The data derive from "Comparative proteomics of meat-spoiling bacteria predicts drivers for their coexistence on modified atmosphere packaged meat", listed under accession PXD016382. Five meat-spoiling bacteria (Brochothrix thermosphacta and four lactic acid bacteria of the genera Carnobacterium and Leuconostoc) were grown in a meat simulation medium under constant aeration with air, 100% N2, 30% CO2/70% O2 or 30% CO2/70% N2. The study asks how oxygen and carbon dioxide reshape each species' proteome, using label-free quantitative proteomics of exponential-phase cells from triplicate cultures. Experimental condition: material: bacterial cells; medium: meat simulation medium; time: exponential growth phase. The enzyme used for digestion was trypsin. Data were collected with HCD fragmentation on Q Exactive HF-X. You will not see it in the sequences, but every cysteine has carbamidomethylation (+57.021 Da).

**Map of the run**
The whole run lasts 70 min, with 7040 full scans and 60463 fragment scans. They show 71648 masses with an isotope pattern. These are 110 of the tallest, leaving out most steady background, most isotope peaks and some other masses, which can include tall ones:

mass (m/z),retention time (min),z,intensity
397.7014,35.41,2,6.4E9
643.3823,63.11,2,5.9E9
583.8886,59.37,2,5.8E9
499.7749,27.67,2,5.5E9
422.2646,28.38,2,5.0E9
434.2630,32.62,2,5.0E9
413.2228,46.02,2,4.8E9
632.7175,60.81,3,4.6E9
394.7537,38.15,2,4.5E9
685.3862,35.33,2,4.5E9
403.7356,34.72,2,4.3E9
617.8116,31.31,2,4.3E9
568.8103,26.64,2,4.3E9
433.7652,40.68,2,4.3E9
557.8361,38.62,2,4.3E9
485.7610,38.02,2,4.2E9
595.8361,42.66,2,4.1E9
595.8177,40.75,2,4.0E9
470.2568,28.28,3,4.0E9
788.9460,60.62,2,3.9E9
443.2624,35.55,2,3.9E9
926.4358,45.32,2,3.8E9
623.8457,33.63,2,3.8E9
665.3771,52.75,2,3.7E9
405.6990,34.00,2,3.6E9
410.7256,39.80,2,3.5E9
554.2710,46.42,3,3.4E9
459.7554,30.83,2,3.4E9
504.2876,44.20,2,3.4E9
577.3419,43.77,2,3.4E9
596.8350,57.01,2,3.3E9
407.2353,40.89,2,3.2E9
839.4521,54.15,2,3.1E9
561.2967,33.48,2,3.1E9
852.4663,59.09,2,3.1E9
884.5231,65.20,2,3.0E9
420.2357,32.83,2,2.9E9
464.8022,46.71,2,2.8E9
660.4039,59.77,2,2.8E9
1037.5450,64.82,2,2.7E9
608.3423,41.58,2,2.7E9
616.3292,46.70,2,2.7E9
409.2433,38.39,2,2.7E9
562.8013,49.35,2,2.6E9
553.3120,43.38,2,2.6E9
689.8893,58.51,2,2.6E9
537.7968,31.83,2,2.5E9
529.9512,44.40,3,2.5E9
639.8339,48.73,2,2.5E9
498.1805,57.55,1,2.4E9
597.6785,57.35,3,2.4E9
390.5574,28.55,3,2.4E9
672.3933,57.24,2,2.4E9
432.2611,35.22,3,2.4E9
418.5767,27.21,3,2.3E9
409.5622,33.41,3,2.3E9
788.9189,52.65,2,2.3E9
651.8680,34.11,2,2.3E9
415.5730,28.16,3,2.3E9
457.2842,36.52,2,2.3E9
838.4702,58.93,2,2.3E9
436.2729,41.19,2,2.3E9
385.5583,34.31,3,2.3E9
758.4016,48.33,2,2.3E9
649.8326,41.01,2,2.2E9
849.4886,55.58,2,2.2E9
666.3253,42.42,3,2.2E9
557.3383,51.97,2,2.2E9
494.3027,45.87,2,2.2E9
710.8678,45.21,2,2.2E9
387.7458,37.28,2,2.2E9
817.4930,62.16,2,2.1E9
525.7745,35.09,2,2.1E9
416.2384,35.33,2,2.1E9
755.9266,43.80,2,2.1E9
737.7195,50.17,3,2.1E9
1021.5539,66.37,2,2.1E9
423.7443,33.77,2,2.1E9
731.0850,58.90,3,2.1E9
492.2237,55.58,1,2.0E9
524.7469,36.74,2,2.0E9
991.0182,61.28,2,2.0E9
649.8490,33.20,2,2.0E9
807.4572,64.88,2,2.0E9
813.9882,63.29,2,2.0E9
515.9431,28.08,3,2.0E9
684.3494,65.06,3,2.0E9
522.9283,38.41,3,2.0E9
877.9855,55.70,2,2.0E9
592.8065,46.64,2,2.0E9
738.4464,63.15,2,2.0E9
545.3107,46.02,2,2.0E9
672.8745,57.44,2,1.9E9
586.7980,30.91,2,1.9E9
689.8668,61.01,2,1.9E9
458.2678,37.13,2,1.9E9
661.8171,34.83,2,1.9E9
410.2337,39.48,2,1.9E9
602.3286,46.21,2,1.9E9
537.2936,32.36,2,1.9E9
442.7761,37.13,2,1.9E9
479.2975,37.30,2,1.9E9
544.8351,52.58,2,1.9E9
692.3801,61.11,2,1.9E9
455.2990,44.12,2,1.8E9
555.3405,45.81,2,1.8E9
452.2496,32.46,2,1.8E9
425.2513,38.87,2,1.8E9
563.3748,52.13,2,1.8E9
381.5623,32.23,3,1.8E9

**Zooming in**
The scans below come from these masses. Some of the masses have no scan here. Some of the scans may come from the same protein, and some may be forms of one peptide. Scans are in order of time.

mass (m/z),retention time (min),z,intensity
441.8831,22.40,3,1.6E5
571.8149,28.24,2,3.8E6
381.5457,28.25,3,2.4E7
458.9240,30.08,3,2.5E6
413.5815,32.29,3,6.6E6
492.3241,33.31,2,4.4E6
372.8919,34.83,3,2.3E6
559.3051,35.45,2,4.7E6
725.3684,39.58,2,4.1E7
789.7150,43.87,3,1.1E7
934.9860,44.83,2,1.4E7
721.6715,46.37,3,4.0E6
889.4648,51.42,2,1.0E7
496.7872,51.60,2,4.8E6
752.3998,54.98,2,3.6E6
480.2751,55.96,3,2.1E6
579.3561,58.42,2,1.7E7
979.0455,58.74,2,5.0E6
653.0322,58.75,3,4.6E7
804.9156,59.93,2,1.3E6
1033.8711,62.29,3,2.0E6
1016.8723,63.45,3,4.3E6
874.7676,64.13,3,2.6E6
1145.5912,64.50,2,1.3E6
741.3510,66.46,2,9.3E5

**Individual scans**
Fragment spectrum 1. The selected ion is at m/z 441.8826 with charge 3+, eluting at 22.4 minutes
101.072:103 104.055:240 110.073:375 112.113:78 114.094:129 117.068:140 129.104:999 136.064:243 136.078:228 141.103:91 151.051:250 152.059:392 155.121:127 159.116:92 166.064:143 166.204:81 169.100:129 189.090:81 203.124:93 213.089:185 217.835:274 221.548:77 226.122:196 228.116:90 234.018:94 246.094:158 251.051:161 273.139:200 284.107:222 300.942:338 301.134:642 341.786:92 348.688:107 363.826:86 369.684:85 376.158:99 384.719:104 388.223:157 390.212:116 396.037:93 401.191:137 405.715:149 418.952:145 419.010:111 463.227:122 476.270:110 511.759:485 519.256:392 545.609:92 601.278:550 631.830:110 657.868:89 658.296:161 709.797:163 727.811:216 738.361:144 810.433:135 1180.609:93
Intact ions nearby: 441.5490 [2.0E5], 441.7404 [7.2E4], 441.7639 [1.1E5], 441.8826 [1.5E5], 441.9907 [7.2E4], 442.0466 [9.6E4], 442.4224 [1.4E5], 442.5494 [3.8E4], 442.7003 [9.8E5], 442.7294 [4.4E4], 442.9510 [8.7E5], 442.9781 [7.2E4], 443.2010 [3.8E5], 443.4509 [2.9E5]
Peptide call: YHPDYKETNR at M+1
Reliability: very high
Source protein: Regulator (rnyF, A0A1D2LH24)
Explained peaks: b2+ 301.134 | y8++ 511.759 | y4+ 519.256 | Imm-H 110.073 | Imm-Y 136.078 | a2+ 273.139 | y6++ 405.715 | y6+ 810.433 | y7++ 463.227 | y3+ 390.212

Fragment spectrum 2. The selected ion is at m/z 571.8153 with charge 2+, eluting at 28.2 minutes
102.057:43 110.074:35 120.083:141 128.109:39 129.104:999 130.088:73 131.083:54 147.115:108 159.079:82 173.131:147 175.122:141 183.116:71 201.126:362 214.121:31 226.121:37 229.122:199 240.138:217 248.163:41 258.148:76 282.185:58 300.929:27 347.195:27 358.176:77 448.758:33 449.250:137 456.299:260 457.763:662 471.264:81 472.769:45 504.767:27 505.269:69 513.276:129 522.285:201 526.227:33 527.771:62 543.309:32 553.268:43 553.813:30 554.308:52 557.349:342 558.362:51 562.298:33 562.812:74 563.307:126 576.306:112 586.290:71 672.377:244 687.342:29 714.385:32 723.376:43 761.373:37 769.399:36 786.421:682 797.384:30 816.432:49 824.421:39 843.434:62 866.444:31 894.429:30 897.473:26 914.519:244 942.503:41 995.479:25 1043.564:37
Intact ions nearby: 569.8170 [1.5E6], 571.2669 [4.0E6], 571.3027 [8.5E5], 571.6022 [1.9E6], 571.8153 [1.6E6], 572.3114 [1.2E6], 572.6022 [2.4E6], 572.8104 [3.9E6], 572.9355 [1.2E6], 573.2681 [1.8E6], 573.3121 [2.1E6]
Peptide call: TVVEVHETTK
Reliability: high
Source protein: Type VII secretion system accessory factor EsaA (esaA, A0A7Z8G592, Carnobacterium divergens)
Explained peaks: y1-H2O+ 129.104 | b2+ 201.126 | a2+ 173.131 | precursor-NH3++ 563.307 | y1+ 147.115 | precursor-H2O++ 562.812 | y1-NH3+ 130.088 | b2-H2O+ 183.116 | y7+ 843.434 | b3-H2O+ 282.185 | Imm-E 102.057 | y8+ 942.503 | y2+ 248.163 | Imm-H 110.074 | y6+ 714.385
Probably mixed in: TGTTDHAGM(ox)TFAGTAEK [z=3] - b2+ 159.079 | y3+ 347.195 | y5+ 505.269 | y6+ 576.306 | y7+ 723.376 | y8+ 824.421

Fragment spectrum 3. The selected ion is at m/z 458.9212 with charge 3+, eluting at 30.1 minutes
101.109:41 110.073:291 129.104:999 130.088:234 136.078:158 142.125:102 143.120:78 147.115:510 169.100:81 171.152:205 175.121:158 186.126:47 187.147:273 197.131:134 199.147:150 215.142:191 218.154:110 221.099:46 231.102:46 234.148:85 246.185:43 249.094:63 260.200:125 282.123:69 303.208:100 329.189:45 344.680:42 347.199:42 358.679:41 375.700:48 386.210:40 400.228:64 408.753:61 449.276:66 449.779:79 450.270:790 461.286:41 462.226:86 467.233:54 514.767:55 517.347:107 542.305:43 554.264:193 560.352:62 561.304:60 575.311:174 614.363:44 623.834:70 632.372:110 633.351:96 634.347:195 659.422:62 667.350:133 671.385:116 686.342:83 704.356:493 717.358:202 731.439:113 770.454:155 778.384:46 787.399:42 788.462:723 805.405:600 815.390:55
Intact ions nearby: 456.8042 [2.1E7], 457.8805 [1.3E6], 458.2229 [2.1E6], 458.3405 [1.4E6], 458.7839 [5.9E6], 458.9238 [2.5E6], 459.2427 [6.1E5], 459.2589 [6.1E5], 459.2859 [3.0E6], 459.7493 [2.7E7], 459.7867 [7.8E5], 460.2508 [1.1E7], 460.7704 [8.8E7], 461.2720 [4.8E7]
Peptide call: KYADTHVVNISK
Reliability: high
Source protein: ABC transporter ATP-binding protein (CNY62_09910, A0A1D2LNZ3)
Explained peaks: y1-H2O+ 129.104 | y1+ 147.115 | Imm-H 110.073 | y1-NH3+ 130.088 | Imm-Y 136.078 | y2+ 234.148 | y11++ 623.834 | y8++ 449.276 | y5+ 560.352 | y6+ 659.422 | b9++ 514.767 | b4-NH3++ 231.102 | y10++ 542.305 | a1+ 101.109 | b6++ 358.679 | y4+ 461.286

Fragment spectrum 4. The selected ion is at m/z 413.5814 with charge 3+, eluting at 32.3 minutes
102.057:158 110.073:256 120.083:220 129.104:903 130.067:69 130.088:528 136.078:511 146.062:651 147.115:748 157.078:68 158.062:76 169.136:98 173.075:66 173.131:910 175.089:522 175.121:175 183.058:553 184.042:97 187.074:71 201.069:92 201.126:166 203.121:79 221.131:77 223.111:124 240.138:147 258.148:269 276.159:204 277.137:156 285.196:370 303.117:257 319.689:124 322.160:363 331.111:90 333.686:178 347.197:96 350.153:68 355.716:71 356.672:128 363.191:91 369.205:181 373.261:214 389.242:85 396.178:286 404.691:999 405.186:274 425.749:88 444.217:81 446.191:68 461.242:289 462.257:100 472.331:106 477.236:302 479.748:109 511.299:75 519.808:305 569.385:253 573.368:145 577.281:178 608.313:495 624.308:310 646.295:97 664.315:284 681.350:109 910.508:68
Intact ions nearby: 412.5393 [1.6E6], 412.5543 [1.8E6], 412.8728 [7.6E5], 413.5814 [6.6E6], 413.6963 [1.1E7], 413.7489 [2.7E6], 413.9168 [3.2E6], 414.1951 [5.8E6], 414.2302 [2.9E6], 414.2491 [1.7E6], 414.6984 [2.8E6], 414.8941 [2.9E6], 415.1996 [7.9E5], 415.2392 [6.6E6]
Peptide call: SLKEAHALLEK
Reliability: very high
Source protein: Zinc-type alcohol dehydrogenase-like protein (CNY62_09460, A0A1D2K872)
Explained peaks: a2+ 173.131 | y1-H2O+ 129.104 | y1+ 147.115 | y1-NH3+ 130.088 | y9++ 519.808 | y2-H2O+ 258.148 | Imm-H 110.073 | y2+ 276.159 | b7++ 369.205 | b6++ 333.686 | b2+ 201.126 | Imm-E 102.057 | y5+ 573.368 | b8++ 425.749 | y3+ 389.242 | b5-H2O+ 511.299 | y6++ 355.716 | y2-NH3++ 130.067 | y8+ 910.508

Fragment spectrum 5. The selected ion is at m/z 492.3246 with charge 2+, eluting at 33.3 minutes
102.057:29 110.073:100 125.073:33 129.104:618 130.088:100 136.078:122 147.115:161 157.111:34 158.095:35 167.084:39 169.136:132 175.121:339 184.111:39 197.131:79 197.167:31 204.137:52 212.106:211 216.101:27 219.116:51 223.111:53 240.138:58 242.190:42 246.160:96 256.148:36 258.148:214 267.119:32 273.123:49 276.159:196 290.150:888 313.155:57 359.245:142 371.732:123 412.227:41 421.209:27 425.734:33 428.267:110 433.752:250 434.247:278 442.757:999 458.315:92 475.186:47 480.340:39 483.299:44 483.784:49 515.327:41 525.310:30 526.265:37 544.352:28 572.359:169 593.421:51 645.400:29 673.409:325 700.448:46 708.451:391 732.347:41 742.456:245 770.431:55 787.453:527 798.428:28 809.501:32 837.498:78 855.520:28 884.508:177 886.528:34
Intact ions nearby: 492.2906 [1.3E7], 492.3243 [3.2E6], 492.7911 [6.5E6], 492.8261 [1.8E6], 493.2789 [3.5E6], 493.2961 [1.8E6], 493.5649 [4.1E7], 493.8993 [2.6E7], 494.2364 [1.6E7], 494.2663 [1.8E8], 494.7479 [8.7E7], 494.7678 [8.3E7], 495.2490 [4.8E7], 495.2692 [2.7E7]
Peptide call: KIPTAAALAK
Reliability: high
Source protein: DNA topoisomerase (CNY62_01530, A0A1D2LZI6)
Explained peaks: y1-H2O+ 129.104 | y8+ 742.456 | y1+ 147.115 | y8++ 371.732 | y1-NH3+ 130.088 | b2+ 242.190 | y7+ 645.400 | y6+ 544.352
Probably mixed in: VPNTNVIAR [z=2] - y1+ 175.121 | b2+ 197.131 | y2+ 246.160 | y3+ 359.245 | b4+ 412.227 | y4+ 458.315 | b5+ 526.265 | y5+ 572.359 | y6+ 673.409 | y7+ 787.453 | y8+ 884.508

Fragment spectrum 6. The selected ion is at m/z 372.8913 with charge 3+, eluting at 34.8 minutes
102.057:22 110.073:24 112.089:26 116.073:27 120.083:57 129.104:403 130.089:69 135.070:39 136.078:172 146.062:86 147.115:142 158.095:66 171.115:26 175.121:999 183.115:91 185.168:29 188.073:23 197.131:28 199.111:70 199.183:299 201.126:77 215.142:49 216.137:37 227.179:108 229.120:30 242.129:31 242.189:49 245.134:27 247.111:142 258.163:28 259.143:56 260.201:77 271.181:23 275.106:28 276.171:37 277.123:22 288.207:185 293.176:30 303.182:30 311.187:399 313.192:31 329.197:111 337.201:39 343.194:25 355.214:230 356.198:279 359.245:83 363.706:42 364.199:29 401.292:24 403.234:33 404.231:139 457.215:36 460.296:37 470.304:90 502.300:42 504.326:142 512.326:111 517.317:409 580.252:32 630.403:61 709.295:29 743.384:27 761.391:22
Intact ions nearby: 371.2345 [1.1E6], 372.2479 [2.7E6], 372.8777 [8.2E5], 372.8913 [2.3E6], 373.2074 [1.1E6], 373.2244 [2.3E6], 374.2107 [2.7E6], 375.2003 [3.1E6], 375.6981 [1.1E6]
Peptide call: IKIEGDTAIR at M+1
Reliability: moderate
Next best: IKIEDGTAIR at M+1 - very low
Source protein: Histidinol dehydrogenase (hisD, A0A1D2LKB4), if the peptide is right
Explained peaks, assuming the first: y1+ 175.121 | y2+ 288.207 | y3+ 359.245 | y1-NH3+ 158.095 | b2+ 242.189 | y4+ 460.296 | y7-H2O+ 743.384 | Imm-R-NH3 112.089 | y2-NH3+ 271.181 | y7+ 761.391 | Imm-E 102.057

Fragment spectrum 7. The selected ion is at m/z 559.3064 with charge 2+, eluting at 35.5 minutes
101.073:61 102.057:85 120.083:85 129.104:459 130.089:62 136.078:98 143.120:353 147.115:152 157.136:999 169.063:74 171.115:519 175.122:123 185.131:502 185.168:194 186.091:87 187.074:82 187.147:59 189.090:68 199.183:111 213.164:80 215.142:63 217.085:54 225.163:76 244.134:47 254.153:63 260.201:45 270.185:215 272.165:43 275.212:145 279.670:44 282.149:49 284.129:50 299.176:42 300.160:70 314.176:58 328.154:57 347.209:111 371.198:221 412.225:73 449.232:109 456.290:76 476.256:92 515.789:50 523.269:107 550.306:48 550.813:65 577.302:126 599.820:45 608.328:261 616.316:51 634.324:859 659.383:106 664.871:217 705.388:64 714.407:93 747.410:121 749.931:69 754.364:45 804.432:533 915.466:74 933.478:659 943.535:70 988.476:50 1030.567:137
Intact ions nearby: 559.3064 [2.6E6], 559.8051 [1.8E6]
Peptide call: AIEGIGTEATR
Reliability: very high
Source protein: DNA topoisomerase (CNY62_01530, A0A1D2LZI6)
Explained peaks: a2+ 157.136 | y6+ 634.324 | y9+ 933.478 | y8+ 804.432 | internal GI 171.115 | b2+ 185.131 | internal GI-CO 143.120 | b4+ 371.198 | y5+ 577.302 | y1+ 175.122 | y7+ 747.410 | y3+ 347.209 | y4+ 476.256 | Imm-E 102.057 | internal EG 187.074 | internal EG-H2O 169.063 | y9-H2O+ 915.466 | internal IEG 300.160 | internal IGT-H2O 254.153 | b3+ 314.176 | y6-H2O+ 616.316 | internal IEG-H2O 282.149 | internal IGT 272.165

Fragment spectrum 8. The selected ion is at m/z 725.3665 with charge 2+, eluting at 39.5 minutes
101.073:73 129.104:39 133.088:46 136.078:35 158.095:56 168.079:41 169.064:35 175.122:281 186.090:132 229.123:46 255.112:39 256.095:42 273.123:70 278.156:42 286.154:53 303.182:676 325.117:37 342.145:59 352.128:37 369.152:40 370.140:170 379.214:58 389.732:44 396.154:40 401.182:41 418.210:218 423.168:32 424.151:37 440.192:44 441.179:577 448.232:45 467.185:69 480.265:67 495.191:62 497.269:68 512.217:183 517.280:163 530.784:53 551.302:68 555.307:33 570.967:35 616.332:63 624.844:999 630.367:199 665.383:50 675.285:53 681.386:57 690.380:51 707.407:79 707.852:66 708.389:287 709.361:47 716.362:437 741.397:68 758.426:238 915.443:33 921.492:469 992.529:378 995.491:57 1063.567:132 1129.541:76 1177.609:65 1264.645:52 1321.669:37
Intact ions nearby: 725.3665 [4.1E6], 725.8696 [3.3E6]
Peptide call: QGSNAAYQLVDQR
Reliability: very high
Source protein: Zinc-type alcohol dehydrogenase-like protein (CNY62_09460, A0A1D2K872)
Explained peaks: y2+ 303.182 | b5-NH3+ 441.179 | y7+ 921.492 | precursor-H2O++ 716.362 | y8+ 992.529 | y1+ 175.122 | y6+ 758.426 | y3+ 418.210 | y5+ 630.367 | b6-NH3+ 512.217 | b4-NH3+ 370.140 | y4+ 517.280 | y9+ 1063.567 | b2+ 186.090 | b11-H2O+ 1129.541 | a1+ 101.073 | b3+ 273.123 | y6-NH3+ 741.397 | y10+ 1177.609 | a2+ 158.095 | b7-NH3+ 675.285 | y2-NH3+ 286.154 | y11+ 1264.645 | b5-H2O+ 440.192 | b3-NH3+ 256.095 | y3-NH3+ 401.182 | b2-H2O+ 168.079 | b3-H2O+ 255.112 | y12+ 1321.669 | Imm-Y 136.078 | b2-NH3+ 169.064 | b9-H2O+ 915.443

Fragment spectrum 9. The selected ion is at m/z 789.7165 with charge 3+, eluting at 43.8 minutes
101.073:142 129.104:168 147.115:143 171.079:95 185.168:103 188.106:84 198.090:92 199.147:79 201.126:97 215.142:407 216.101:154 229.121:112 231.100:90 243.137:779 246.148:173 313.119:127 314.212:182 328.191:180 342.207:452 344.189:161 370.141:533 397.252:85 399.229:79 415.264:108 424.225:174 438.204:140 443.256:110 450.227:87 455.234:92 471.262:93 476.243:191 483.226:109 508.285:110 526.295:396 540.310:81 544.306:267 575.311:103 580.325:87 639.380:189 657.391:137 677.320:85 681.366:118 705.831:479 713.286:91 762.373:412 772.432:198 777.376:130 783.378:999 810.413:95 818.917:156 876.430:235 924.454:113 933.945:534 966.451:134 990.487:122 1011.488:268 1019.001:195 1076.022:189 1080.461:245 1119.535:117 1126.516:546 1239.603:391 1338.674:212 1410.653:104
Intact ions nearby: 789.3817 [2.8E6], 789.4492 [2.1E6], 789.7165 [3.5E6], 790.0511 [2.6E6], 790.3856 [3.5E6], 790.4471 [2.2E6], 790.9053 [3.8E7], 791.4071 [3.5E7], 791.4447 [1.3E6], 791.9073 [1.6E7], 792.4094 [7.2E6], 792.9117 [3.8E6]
Peptide call: not identified

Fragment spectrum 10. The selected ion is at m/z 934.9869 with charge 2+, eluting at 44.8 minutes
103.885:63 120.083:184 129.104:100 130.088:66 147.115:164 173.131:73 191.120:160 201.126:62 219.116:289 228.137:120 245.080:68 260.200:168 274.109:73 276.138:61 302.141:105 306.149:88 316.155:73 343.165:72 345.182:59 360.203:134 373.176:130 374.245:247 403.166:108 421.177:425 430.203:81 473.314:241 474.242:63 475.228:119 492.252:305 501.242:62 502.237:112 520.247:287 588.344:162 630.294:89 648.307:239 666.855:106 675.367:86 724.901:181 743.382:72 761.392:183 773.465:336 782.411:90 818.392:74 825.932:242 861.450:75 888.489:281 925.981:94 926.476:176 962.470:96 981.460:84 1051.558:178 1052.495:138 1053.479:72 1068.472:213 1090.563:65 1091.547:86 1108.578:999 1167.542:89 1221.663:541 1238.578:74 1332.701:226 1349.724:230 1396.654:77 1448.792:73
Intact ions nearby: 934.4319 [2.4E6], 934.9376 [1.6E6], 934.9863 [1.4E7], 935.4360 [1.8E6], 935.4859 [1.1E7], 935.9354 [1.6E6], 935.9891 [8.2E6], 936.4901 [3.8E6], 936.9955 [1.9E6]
Peptide call: unknown

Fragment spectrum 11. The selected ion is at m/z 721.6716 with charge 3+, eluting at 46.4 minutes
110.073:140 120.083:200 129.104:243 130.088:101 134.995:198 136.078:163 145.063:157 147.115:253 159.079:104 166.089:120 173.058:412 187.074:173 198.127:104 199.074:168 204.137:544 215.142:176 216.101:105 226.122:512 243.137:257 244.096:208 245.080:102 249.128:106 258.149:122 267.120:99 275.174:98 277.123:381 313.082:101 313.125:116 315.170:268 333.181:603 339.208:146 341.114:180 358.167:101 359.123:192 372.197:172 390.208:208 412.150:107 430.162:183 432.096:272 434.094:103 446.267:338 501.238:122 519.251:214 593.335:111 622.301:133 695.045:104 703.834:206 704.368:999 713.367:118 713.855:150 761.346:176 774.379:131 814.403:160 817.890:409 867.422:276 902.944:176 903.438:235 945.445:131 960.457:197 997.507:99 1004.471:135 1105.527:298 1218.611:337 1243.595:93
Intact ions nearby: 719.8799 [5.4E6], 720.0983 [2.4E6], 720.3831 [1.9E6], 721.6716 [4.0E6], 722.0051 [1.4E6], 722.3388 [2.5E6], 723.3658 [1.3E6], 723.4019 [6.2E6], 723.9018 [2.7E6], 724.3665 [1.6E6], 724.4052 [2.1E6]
Peptide call: N(deam)GADAVIDYHDNMTEQLQK
Reliability: very high
Source protein: Zinc-type alcohol dehydrogenase-like protein (CNY62_09460, A0A1D2K872)
Explained peaks: b2+ 173.058 | y13++ 817.890 | y14++ 867.422 | y1+ 147.115 | y1-H2O+ 129.104 | y15++ isotope 903.438 | b3+ 244.096 | y11++ 703.834 | y16++ 960.457 | b4+ 359.123 | b5+ 430.162 | b4-H2O+ 341.114 | y15++ 902.944 | y12++ 761.346 | Imm-Y 136.078 | a2+ 145.063 | Imm-H 110.073 | y10++ 622.301 | y2-NH3+ 258.149 | b5-H2O+ 412.150 | a3+ 216.101 | y1-NH3+ 130.088 | y2+ 275.174 | y10+ 1243.595

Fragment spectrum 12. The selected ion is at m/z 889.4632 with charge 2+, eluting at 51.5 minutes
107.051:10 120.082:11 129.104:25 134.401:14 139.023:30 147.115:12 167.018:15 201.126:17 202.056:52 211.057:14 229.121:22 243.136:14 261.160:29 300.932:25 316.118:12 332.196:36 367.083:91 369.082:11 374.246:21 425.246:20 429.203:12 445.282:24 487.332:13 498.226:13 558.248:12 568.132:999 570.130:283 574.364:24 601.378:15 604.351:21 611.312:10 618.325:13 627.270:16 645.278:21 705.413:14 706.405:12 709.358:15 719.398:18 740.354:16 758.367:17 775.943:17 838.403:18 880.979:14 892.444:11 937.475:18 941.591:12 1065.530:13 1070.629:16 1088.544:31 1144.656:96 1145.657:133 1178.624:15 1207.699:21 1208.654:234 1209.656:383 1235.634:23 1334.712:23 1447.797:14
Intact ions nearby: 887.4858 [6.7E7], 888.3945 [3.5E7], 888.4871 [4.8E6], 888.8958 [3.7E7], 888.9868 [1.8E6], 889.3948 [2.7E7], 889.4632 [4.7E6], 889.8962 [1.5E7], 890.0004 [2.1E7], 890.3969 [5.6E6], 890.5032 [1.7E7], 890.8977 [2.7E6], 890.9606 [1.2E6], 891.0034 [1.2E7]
Peptide call: unknown

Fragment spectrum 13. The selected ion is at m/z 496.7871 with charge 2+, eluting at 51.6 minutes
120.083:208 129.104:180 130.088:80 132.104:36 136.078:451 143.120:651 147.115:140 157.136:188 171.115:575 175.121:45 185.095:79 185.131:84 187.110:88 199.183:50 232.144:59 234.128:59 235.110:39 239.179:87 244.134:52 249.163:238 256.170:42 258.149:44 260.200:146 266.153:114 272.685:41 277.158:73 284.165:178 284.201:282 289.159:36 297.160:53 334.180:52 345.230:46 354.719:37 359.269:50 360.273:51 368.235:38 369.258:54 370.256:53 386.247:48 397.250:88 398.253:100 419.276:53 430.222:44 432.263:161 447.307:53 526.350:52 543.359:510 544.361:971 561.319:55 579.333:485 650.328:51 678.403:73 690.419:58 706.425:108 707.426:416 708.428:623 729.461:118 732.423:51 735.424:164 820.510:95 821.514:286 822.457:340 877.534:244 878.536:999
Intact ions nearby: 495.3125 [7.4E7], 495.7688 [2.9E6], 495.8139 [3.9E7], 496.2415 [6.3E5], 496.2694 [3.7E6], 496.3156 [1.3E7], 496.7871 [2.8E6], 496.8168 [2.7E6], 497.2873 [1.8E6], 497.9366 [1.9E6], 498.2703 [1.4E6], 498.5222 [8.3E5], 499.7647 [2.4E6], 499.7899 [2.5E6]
Peptide call: GLSGVFSIGR
Reliability: very high
Source protein: DNA topoisomerase (CNY62_01530, A0A1D2LZI6)
Explained peaks: a2+ 143.120 | b2+ 171.115 | y5+ 579.333 | y8+ 822.457 | Imm-F 120.083 | y7+ 735.424 | y4+ 432.263 | y6+ 678.403 | y2+ 232.144 | y5-H2O+ 561.319 | b4-H2O+ 297.160 | internal VFS 334.180 | internal SGV 244.134 | y3+ 345.230 | y1+ 175.121 | b3+ 258.149
Probably mixed in: LGLYPSVLK [z=2] - y1+ 147.115 | y2+ 260.200 | b3+ 284.201 | y3+ 359.269 | y5+ 543.359 | y6+ 706.425

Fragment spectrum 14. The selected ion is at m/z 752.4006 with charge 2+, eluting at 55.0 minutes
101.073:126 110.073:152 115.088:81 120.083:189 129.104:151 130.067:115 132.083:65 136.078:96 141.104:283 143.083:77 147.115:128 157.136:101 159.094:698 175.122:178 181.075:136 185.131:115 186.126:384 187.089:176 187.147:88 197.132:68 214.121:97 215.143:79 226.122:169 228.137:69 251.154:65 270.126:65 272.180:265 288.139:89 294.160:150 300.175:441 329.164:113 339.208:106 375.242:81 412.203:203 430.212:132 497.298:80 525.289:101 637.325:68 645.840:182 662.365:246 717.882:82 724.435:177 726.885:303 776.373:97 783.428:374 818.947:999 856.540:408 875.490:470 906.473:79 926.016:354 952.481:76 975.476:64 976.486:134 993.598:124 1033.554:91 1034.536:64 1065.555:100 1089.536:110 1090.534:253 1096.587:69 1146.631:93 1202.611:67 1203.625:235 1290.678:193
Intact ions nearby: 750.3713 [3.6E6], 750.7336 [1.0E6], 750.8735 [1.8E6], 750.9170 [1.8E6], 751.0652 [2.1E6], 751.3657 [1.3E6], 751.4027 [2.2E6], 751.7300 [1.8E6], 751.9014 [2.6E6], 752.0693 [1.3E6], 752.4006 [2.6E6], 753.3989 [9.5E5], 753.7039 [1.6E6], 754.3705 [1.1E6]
Peptide call: LWINSLENDEIR at M+2
Reliability: low
Source protein: DNA topoisomerase (CNY62_01530, A0A1D2LZI6), if the peptide is right
Explained peaks: Imm-W 159.094 | b2+ 300.175 | a2+ 272.180 | y9+ isotope 1090.534 | y10+ isotope 1203.625 | y1+ 175.122 | y9+ 1089.536 | y10+ 1202.611

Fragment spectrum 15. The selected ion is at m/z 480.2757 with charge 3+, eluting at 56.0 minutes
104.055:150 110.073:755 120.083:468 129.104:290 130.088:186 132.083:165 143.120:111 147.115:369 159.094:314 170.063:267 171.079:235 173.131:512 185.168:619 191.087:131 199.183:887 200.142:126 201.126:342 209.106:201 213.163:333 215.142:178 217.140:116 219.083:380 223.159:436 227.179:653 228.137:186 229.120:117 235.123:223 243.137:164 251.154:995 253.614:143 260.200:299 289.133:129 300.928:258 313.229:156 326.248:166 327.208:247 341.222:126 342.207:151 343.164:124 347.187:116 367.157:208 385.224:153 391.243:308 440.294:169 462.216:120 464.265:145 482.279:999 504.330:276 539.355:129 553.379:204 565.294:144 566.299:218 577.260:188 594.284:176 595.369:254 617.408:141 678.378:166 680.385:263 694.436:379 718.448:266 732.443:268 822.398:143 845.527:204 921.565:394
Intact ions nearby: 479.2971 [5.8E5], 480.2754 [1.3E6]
Peptide call: WAHQALDLIMLK
Reliability: very high
Source protein: oligo-1,6-glucosidase (CNY62_08285, A0A1D2LX56)
Explained peaks: Imm-H 110.073 | y1+ 147.115 | Imm-W 159.094 | y3+ 391.243 | y2+ 260.200 | y1-H2O+ 129.104 | y4+ 504.330 | y6+ 732.443 | y7+ 845.527 | b5-NH3+ 577.260 | y1-NH3+ 130.088 | b5+ 594.284 | internal LDL 342.207 | Imm-M 104.055 | b7+ 822.398 | b4-NH3++ 253.614 | y5+ 617.408 | b5-NH3++ 289.133

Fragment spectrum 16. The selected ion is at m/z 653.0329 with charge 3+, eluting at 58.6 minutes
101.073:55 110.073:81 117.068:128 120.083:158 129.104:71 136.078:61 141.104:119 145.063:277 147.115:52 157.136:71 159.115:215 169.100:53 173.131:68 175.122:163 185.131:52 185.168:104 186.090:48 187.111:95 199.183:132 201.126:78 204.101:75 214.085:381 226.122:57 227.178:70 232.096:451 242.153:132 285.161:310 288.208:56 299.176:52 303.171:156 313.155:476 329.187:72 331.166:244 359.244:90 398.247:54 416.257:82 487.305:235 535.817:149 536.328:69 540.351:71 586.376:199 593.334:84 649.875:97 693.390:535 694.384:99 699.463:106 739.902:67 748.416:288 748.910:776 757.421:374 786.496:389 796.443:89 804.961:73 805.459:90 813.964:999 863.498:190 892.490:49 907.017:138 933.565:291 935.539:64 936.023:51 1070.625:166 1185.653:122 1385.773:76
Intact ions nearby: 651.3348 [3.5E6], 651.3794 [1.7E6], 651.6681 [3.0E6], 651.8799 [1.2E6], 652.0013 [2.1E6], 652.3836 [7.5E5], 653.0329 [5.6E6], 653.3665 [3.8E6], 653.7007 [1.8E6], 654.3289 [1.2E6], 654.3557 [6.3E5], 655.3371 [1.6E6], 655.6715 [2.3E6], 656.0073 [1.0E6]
Peptide call: SGSVIQSLDHFSLVQAIR
Reliability: very high
Source protein: DUF2653 domain-containing protein (BTBSAS_40068, A0A2X0QK04)
Explained peaks: y14++ 813.964 | y13-NH3++ 748.910 | y12++ 693.390 | b4-H2O+ 313.155 | b3+ 232.096 | y7+ 786.496 | b3-H2O+ 214.085 | y13++ 757.421 | y8+ 933.565 | y13-H2O++ 748.416 | b2+ 145.063 | b4+ 331.166 | y4+ 487.305 | internal SV-CO 159.115 | y5+ 586.376 | y15++ 863.498 | y9+ 1070.625 | y1+ 175.122 | Imm-F 120.083 | a4+ 303.171 | y9++ 535.817 | y16++ 907.017 | internal IQ 242.153 | a2+ 117.068 | y10+ 1185.653 | y6+ 699.463 | y11++ 649.875 | internal SV 187.111 | y3+ 359.244 | y14-H2O++ isotope 805.459 | y10++ 593.334 | Imm-H 110.073 | internal SL 201.126 | y12+ 1385.773 | a3+ 204.101 | y14-H2O++ 804.961 | internal IQS 329.187 | internal AI-CO 157.136 | internal SL-CO 173.131 | y2+ 288.208 | Imm-Q 101.073 | internal SV-H2O 169.100 | internal AI 185.131 | internal VQA 299.176

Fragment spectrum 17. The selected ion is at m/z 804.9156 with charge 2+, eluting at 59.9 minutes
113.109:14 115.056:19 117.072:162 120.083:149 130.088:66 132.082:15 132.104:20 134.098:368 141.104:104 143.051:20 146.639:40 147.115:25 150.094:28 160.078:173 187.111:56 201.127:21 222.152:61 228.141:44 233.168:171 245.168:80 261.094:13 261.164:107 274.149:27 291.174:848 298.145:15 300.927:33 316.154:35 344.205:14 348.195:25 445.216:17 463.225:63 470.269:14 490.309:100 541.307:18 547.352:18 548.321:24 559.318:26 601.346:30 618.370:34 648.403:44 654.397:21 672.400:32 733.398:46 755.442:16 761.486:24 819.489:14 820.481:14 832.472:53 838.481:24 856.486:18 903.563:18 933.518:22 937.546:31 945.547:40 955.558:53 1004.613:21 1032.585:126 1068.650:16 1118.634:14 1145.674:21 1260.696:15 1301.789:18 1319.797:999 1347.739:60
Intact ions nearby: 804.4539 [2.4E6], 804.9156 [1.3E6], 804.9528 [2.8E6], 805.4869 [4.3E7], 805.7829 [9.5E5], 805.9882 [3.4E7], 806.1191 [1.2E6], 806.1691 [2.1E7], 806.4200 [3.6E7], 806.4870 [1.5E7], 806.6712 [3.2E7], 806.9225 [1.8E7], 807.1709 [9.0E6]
Peptide call: no reliable match

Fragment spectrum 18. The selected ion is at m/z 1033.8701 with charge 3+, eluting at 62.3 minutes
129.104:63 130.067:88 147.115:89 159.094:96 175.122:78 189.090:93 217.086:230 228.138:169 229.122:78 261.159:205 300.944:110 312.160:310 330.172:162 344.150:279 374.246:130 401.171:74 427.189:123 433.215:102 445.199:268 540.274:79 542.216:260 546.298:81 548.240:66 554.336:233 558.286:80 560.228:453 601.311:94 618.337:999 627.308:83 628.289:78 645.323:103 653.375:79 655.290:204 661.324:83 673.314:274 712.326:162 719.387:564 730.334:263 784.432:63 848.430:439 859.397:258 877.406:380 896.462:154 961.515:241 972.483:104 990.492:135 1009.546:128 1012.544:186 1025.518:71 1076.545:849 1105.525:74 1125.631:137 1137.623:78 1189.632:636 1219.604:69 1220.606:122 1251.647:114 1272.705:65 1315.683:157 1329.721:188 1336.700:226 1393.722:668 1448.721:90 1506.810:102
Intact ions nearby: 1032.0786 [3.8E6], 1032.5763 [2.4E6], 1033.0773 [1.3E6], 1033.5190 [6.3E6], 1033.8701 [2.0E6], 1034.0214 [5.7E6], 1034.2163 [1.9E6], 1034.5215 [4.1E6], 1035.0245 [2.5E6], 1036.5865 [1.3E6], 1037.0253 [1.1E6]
Peptide call: VQ(deam)LGLADAHGDAAIDWTLNQLNETYTLR
Reliability: moderate
Next best: VQLGLADAHGDAAIDWTLNQLNETYTLR at M+1 - very low
Source protein: Saccharopine dehydrogenase NADP binding domain-containing protein (CNY62_00770, A0A1D2L6B2)
Explained peaks, assuming the first: b14-H2O+ 1315.683 | y7+ 896.462 | y8+ 1009.546 | b13+ 1220.606 | y10+ 1251.647 | Imm-W 159.094 | b15+ 1448.721 | y5+ 653.375 | y1+ 175.122 | b2+ 229.122

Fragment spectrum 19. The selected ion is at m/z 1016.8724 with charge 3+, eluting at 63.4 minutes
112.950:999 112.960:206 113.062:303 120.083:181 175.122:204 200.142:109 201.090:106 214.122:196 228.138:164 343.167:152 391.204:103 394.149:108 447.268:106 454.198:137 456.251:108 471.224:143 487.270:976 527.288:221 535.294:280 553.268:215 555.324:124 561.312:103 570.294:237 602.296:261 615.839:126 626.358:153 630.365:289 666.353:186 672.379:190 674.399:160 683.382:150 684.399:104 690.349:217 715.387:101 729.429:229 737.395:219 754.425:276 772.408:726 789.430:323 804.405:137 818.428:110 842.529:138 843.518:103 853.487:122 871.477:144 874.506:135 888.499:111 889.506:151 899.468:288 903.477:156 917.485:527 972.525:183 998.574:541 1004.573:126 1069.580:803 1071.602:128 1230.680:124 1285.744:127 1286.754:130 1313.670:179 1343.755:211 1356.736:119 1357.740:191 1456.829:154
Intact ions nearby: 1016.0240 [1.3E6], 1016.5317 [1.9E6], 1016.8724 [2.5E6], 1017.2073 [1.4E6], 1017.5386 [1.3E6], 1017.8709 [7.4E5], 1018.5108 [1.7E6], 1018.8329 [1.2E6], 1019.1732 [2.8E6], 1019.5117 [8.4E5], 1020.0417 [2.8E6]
Peptide call: VNIGAALIHDPEIIFMDEPTVGIDPQSR at M+1
Reliability: high
Source protein: ABC transporter ATP-binding protein (CNY62_09910, A0A1D2LNZ3)
Explained peaks: y4+ 487.270 | y10+ 1069.580 | y7+ 772.408 | y10++ 535.294 | y5+ 602.296 | b13+ 1343.755 | y1+ 175.122 | b2+ 214.122 | b13++ 672.379 | y9+ 972.525 | Imm-F 120.083 | b14+ 1456.829 | y8+ 871.477 | b10+ 1004.573 | b12++ 615.839 | internal FMD 394.149 | y6+ 715.387

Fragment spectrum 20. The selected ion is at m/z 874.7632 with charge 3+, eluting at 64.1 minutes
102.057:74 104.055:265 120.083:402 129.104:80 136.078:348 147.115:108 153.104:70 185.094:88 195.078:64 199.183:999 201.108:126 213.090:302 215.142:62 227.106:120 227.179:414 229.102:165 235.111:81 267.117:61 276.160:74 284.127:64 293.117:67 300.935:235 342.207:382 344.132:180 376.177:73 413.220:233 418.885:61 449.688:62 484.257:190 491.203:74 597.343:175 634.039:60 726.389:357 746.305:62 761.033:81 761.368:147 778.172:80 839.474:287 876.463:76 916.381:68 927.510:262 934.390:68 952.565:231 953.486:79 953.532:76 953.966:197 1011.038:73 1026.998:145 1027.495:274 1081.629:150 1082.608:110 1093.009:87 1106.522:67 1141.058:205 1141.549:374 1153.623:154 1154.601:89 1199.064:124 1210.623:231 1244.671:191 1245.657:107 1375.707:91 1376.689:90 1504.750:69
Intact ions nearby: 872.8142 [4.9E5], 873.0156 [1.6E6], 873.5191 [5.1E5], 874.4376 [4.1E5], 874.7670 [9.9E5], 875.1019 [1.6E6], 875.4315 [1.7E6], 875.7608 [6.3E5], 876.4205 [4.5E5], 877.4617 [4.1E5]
Peptide call: LIDPMFGTNEEMYELIELAHEK
Reliability: very high
Source protein: oligo-1,6-glucosidase (CNY62_08285, A0A1D2LX56)
Explained peaks: a2+ 199.183 | b2+ 227.179 | Imm-F 120.083 | b3+ 342.207 | y6+ 726.389 | Imm-Y 136.078 | internal DP 213.090 | y7+ 839.474 | y17++ isotope 1027.495 | Imm-M 104.055 | y3+ 413.220 | y8+ 952.565 | y10+ 1244.671 | y4+ 484.257 | internal DPM 344.132 | y5+ 597.343 | internal PM 229.102 | y19+++ isotope 761.368 | y17++ 1026.998 | internal PM-CO 201.108 | y1+ 147.115 | y11+ 1375.707 | internal DP-CO 185.094 | y19+++ 761.033 | y1-H2O+ 129.104 | y2+ 276.160 | Imm-E 102.057 | internal DPMF 491.203 | internal PMF 376.177 | y12+ 1504.750 | internal YE 293.117

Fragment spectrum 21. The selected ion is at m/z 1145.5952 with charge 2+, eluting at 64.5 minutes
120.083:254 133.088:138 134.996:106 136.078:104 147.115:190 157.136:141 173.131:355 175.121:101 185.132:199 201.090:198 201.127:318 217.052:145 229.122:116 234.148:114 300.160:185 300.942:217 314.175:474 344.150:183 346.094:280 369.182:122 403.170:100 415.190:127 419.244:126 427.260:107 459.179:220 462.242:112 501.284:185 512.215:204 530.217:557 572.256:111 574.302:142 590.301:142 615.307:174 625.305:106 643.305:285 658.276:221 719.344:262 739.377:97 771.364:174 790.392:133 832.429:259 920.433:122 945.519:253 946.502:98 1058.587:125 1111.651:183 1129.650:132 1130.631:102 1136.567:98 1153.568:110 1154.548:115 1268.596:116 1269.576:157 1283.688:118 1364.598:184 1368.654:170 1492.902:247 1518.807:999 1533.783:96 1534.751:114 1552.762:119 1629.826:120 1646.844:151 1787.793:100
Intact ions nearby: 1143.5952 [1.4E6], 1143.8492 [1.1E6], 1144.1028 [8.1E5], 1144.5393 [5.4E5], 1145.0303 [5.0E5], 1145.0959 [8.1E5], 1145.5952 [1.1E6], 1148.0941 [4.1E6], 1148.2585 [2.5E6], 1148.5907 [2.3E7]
Peptide call: ALDDDIQPYEAIIIEQWEK at M+1
Reliability: high
Source protein: oligo-1,6-glucosidase (CNY62_08285, A0A1D2LX56)
Explained peaks: y12+ 1518.807 | b5+ 530.217 | internal EAI 314.175 | b6+ 643.305 | internal DDD 346.094 | y5+ 719.344 | y6+ 832.429 | y7+ 945.519 | internal LDDD 459.179 | b2+ 185.132 | y1+ 147.115 | b3+ 300.160 | internal LDD 344.150 | a6+ 615.307 | b7+ 771.364 | y4+ 590.301 | a2+ 157.136 | y9+ 1129.650 | b4+ 415.190 | y13-NH3+ 1629.826 | y3+ 462.242 | internal EAII 427.260 | Imm-Y 136.078 | precursor-NH3++ 1136.567

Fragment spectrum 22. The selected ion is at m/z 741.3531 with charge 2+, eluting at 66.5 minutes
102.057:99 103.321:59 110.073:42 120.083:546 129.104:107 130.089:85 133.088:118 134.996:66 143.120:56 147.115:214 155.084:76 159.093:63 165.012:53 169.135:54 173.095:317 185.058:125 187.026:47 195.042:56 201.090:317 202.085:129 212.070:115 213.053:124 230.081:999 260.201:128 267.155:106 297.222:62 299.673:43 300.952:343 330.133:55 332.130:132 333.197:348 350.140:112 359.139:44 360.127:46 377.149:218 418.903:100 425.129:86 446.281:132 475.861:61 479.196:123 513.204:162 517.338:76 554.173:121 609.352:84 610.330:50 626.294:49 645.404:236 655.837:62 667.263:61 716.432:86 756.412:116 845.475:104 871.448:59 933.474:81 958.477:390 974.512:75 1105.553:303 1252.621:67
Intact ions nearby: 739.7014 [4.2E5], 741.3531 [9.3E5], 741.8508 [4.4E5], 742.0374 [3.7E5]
Peptide call: DNFFSDFYIWK
Reliability: very high
Source protein: oligo-1,6-glucosidase (CNY62_08285, A0A1D2LX56)
Explained peaks: b2+ 230.081 | Imm-F 120.083 | y7+ 958.477 | y2+ 333.197 | y8+ 1105.553 | b3+ 377.149 | y1+ 147.115 | internal SDFY 513.204 | internal FSD-H2O 332.130 | y3+ 446.281 | a2+ 202.085 | b2-NH3+ 213.053 | y5+ 756.412 | b2-H2O+ 212.070 | internal FSD 350.140 | y1-H2O+ 129.104 | y1-NH3+ 130.089 | y4+ 609.352 | y9+ 1252.621 | Imm-W 159.093 | y6+ 871.448 | b3-NH3+ 360.127 | b3-H2O+ 359.139

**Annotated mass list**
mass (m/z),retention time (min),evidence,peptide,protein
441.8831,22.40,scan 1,YHPDYKETNR at M+1,rnyF
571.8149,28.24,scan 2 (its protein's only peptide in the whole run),TVVEVHETTK,esaA (rests on one peptide)
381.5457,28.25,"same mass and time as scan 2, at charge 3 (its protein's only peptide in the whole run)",TVVEVHETTK,esaA (rests on one peptide)
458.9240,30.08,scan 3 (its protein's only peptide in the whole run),KYADTHVVNISK,ABC transporter ATP-binding protein (A0A1D2LNZ3) (rests on one peptide)
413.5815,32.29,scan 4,SLKEAHALLEK,Zinc-type alcohol dehydrogenase-like protein (A0A1D2K872)
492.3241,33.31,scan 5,KIPTAAALAK,DNA topoisomerase (A0A1D2LZI6)
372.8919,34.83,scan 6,IKIEGDTAIR at M+1 (uncertain),"hisD, if the peptide is right"
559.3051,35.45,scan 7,AIEGIGTEATR,DNA topoisomerase (A0A1D2LZI6)
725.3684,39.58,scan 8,QGSNAAYQLVDQR,Zinc-type alcohol dehydrogenase-like protein (A0A1D2K872)
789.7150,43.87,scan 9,no label,-
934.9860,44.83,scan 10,no label,-
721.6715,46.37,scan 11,N(deam)GADAVIDYHDNMTEQLQK,Zinc-type alcohol dehydrogenase-like protein (A0A1D2K872)
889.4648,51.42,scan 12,no label,-
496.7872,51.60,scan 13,GLSGVFSIGR,DNA topoisomerase (A0A1D2LZI6)
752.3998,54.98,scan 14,LWINSLENDEIR at M+2 (uncertain),"DNA topoisomerase (A0A1D2LZI6), if the peptide is right"
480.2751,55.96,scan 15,WAHQALDLIMLK,"oligo-1,6-glucosidase (A0A1D2LX56)"
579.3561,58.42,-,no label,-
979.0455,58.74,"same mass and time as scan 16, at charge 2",SGSVIQSLDHFSLVQAIR,DUF2653 domain-containing protein (A0A2X0QK04)
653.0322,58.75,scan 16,SGSVIQSLDHFSLVQAIR,DUF2653 domain-containing protein (A0A2X0QK04)
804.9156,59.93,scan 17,no label,-
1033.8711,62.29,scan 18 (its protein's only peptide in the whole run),VQ(deam)LGLADAHGDAAIDWTLNQLNETYTLR (uncertain),Saccharopine dehydrogenase NADP binding domain-containing protein (A0A1D2L6B2) (rests on one peptide)
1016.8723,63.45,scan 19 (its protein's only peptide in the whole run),VNIGAALIHDPEIIFMDEPTVGIDPQSR at M+1,ABC transporter ATP-binding protein (A0A1D2LNZ3) (rests on one peptide)
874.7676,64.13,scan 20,LIDPMFGTNEEMYELIELAHEK,"oligo-1,6-glucosidase (A0A1D2LX56)"
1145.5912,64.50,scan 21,ALDDDIQPYEAIIIEQWEK at M+1,"oligo-1,6-glucosidase (A0A1D2LX56)"
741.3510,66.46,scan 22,DNFFSDFYIWK,"oligo-1,6-glucosidase (A0A1D2LX56)"

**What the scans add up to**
- Scans 3 and 19: 2 peptides of ABC transporter ATP-binding protein (CNY62_09910, A0A1D2LNZ3). These scans cover residues 14-25 and 140-167 of its 309 residues.
- Scans 4, 8 and 11: 3 peptides of Zinc-type alcohol dehydrogenase-like protein (CNY62_09460, A0A1D2K872). These scans cover residues 101-113, 198-216 and 320-330 of its 347 residues.
- Scans 5, 7 and 13: 3 peptides of DNA topoisomerase (CNY62_01530, A0A1D2LZI6). These scans cover residues 190-199, 380-389 and 509-519 of its 705 residues. Scan 14 may belong here too.
- Scans 15, 20, 21 and 22: 4 peptides of oligo-1,6-glucosidase (CNY62_08285, A0A1D2LX56). These scans cover residues 70-91, 119-129, 293-304 and 539-557 of its 560 residues.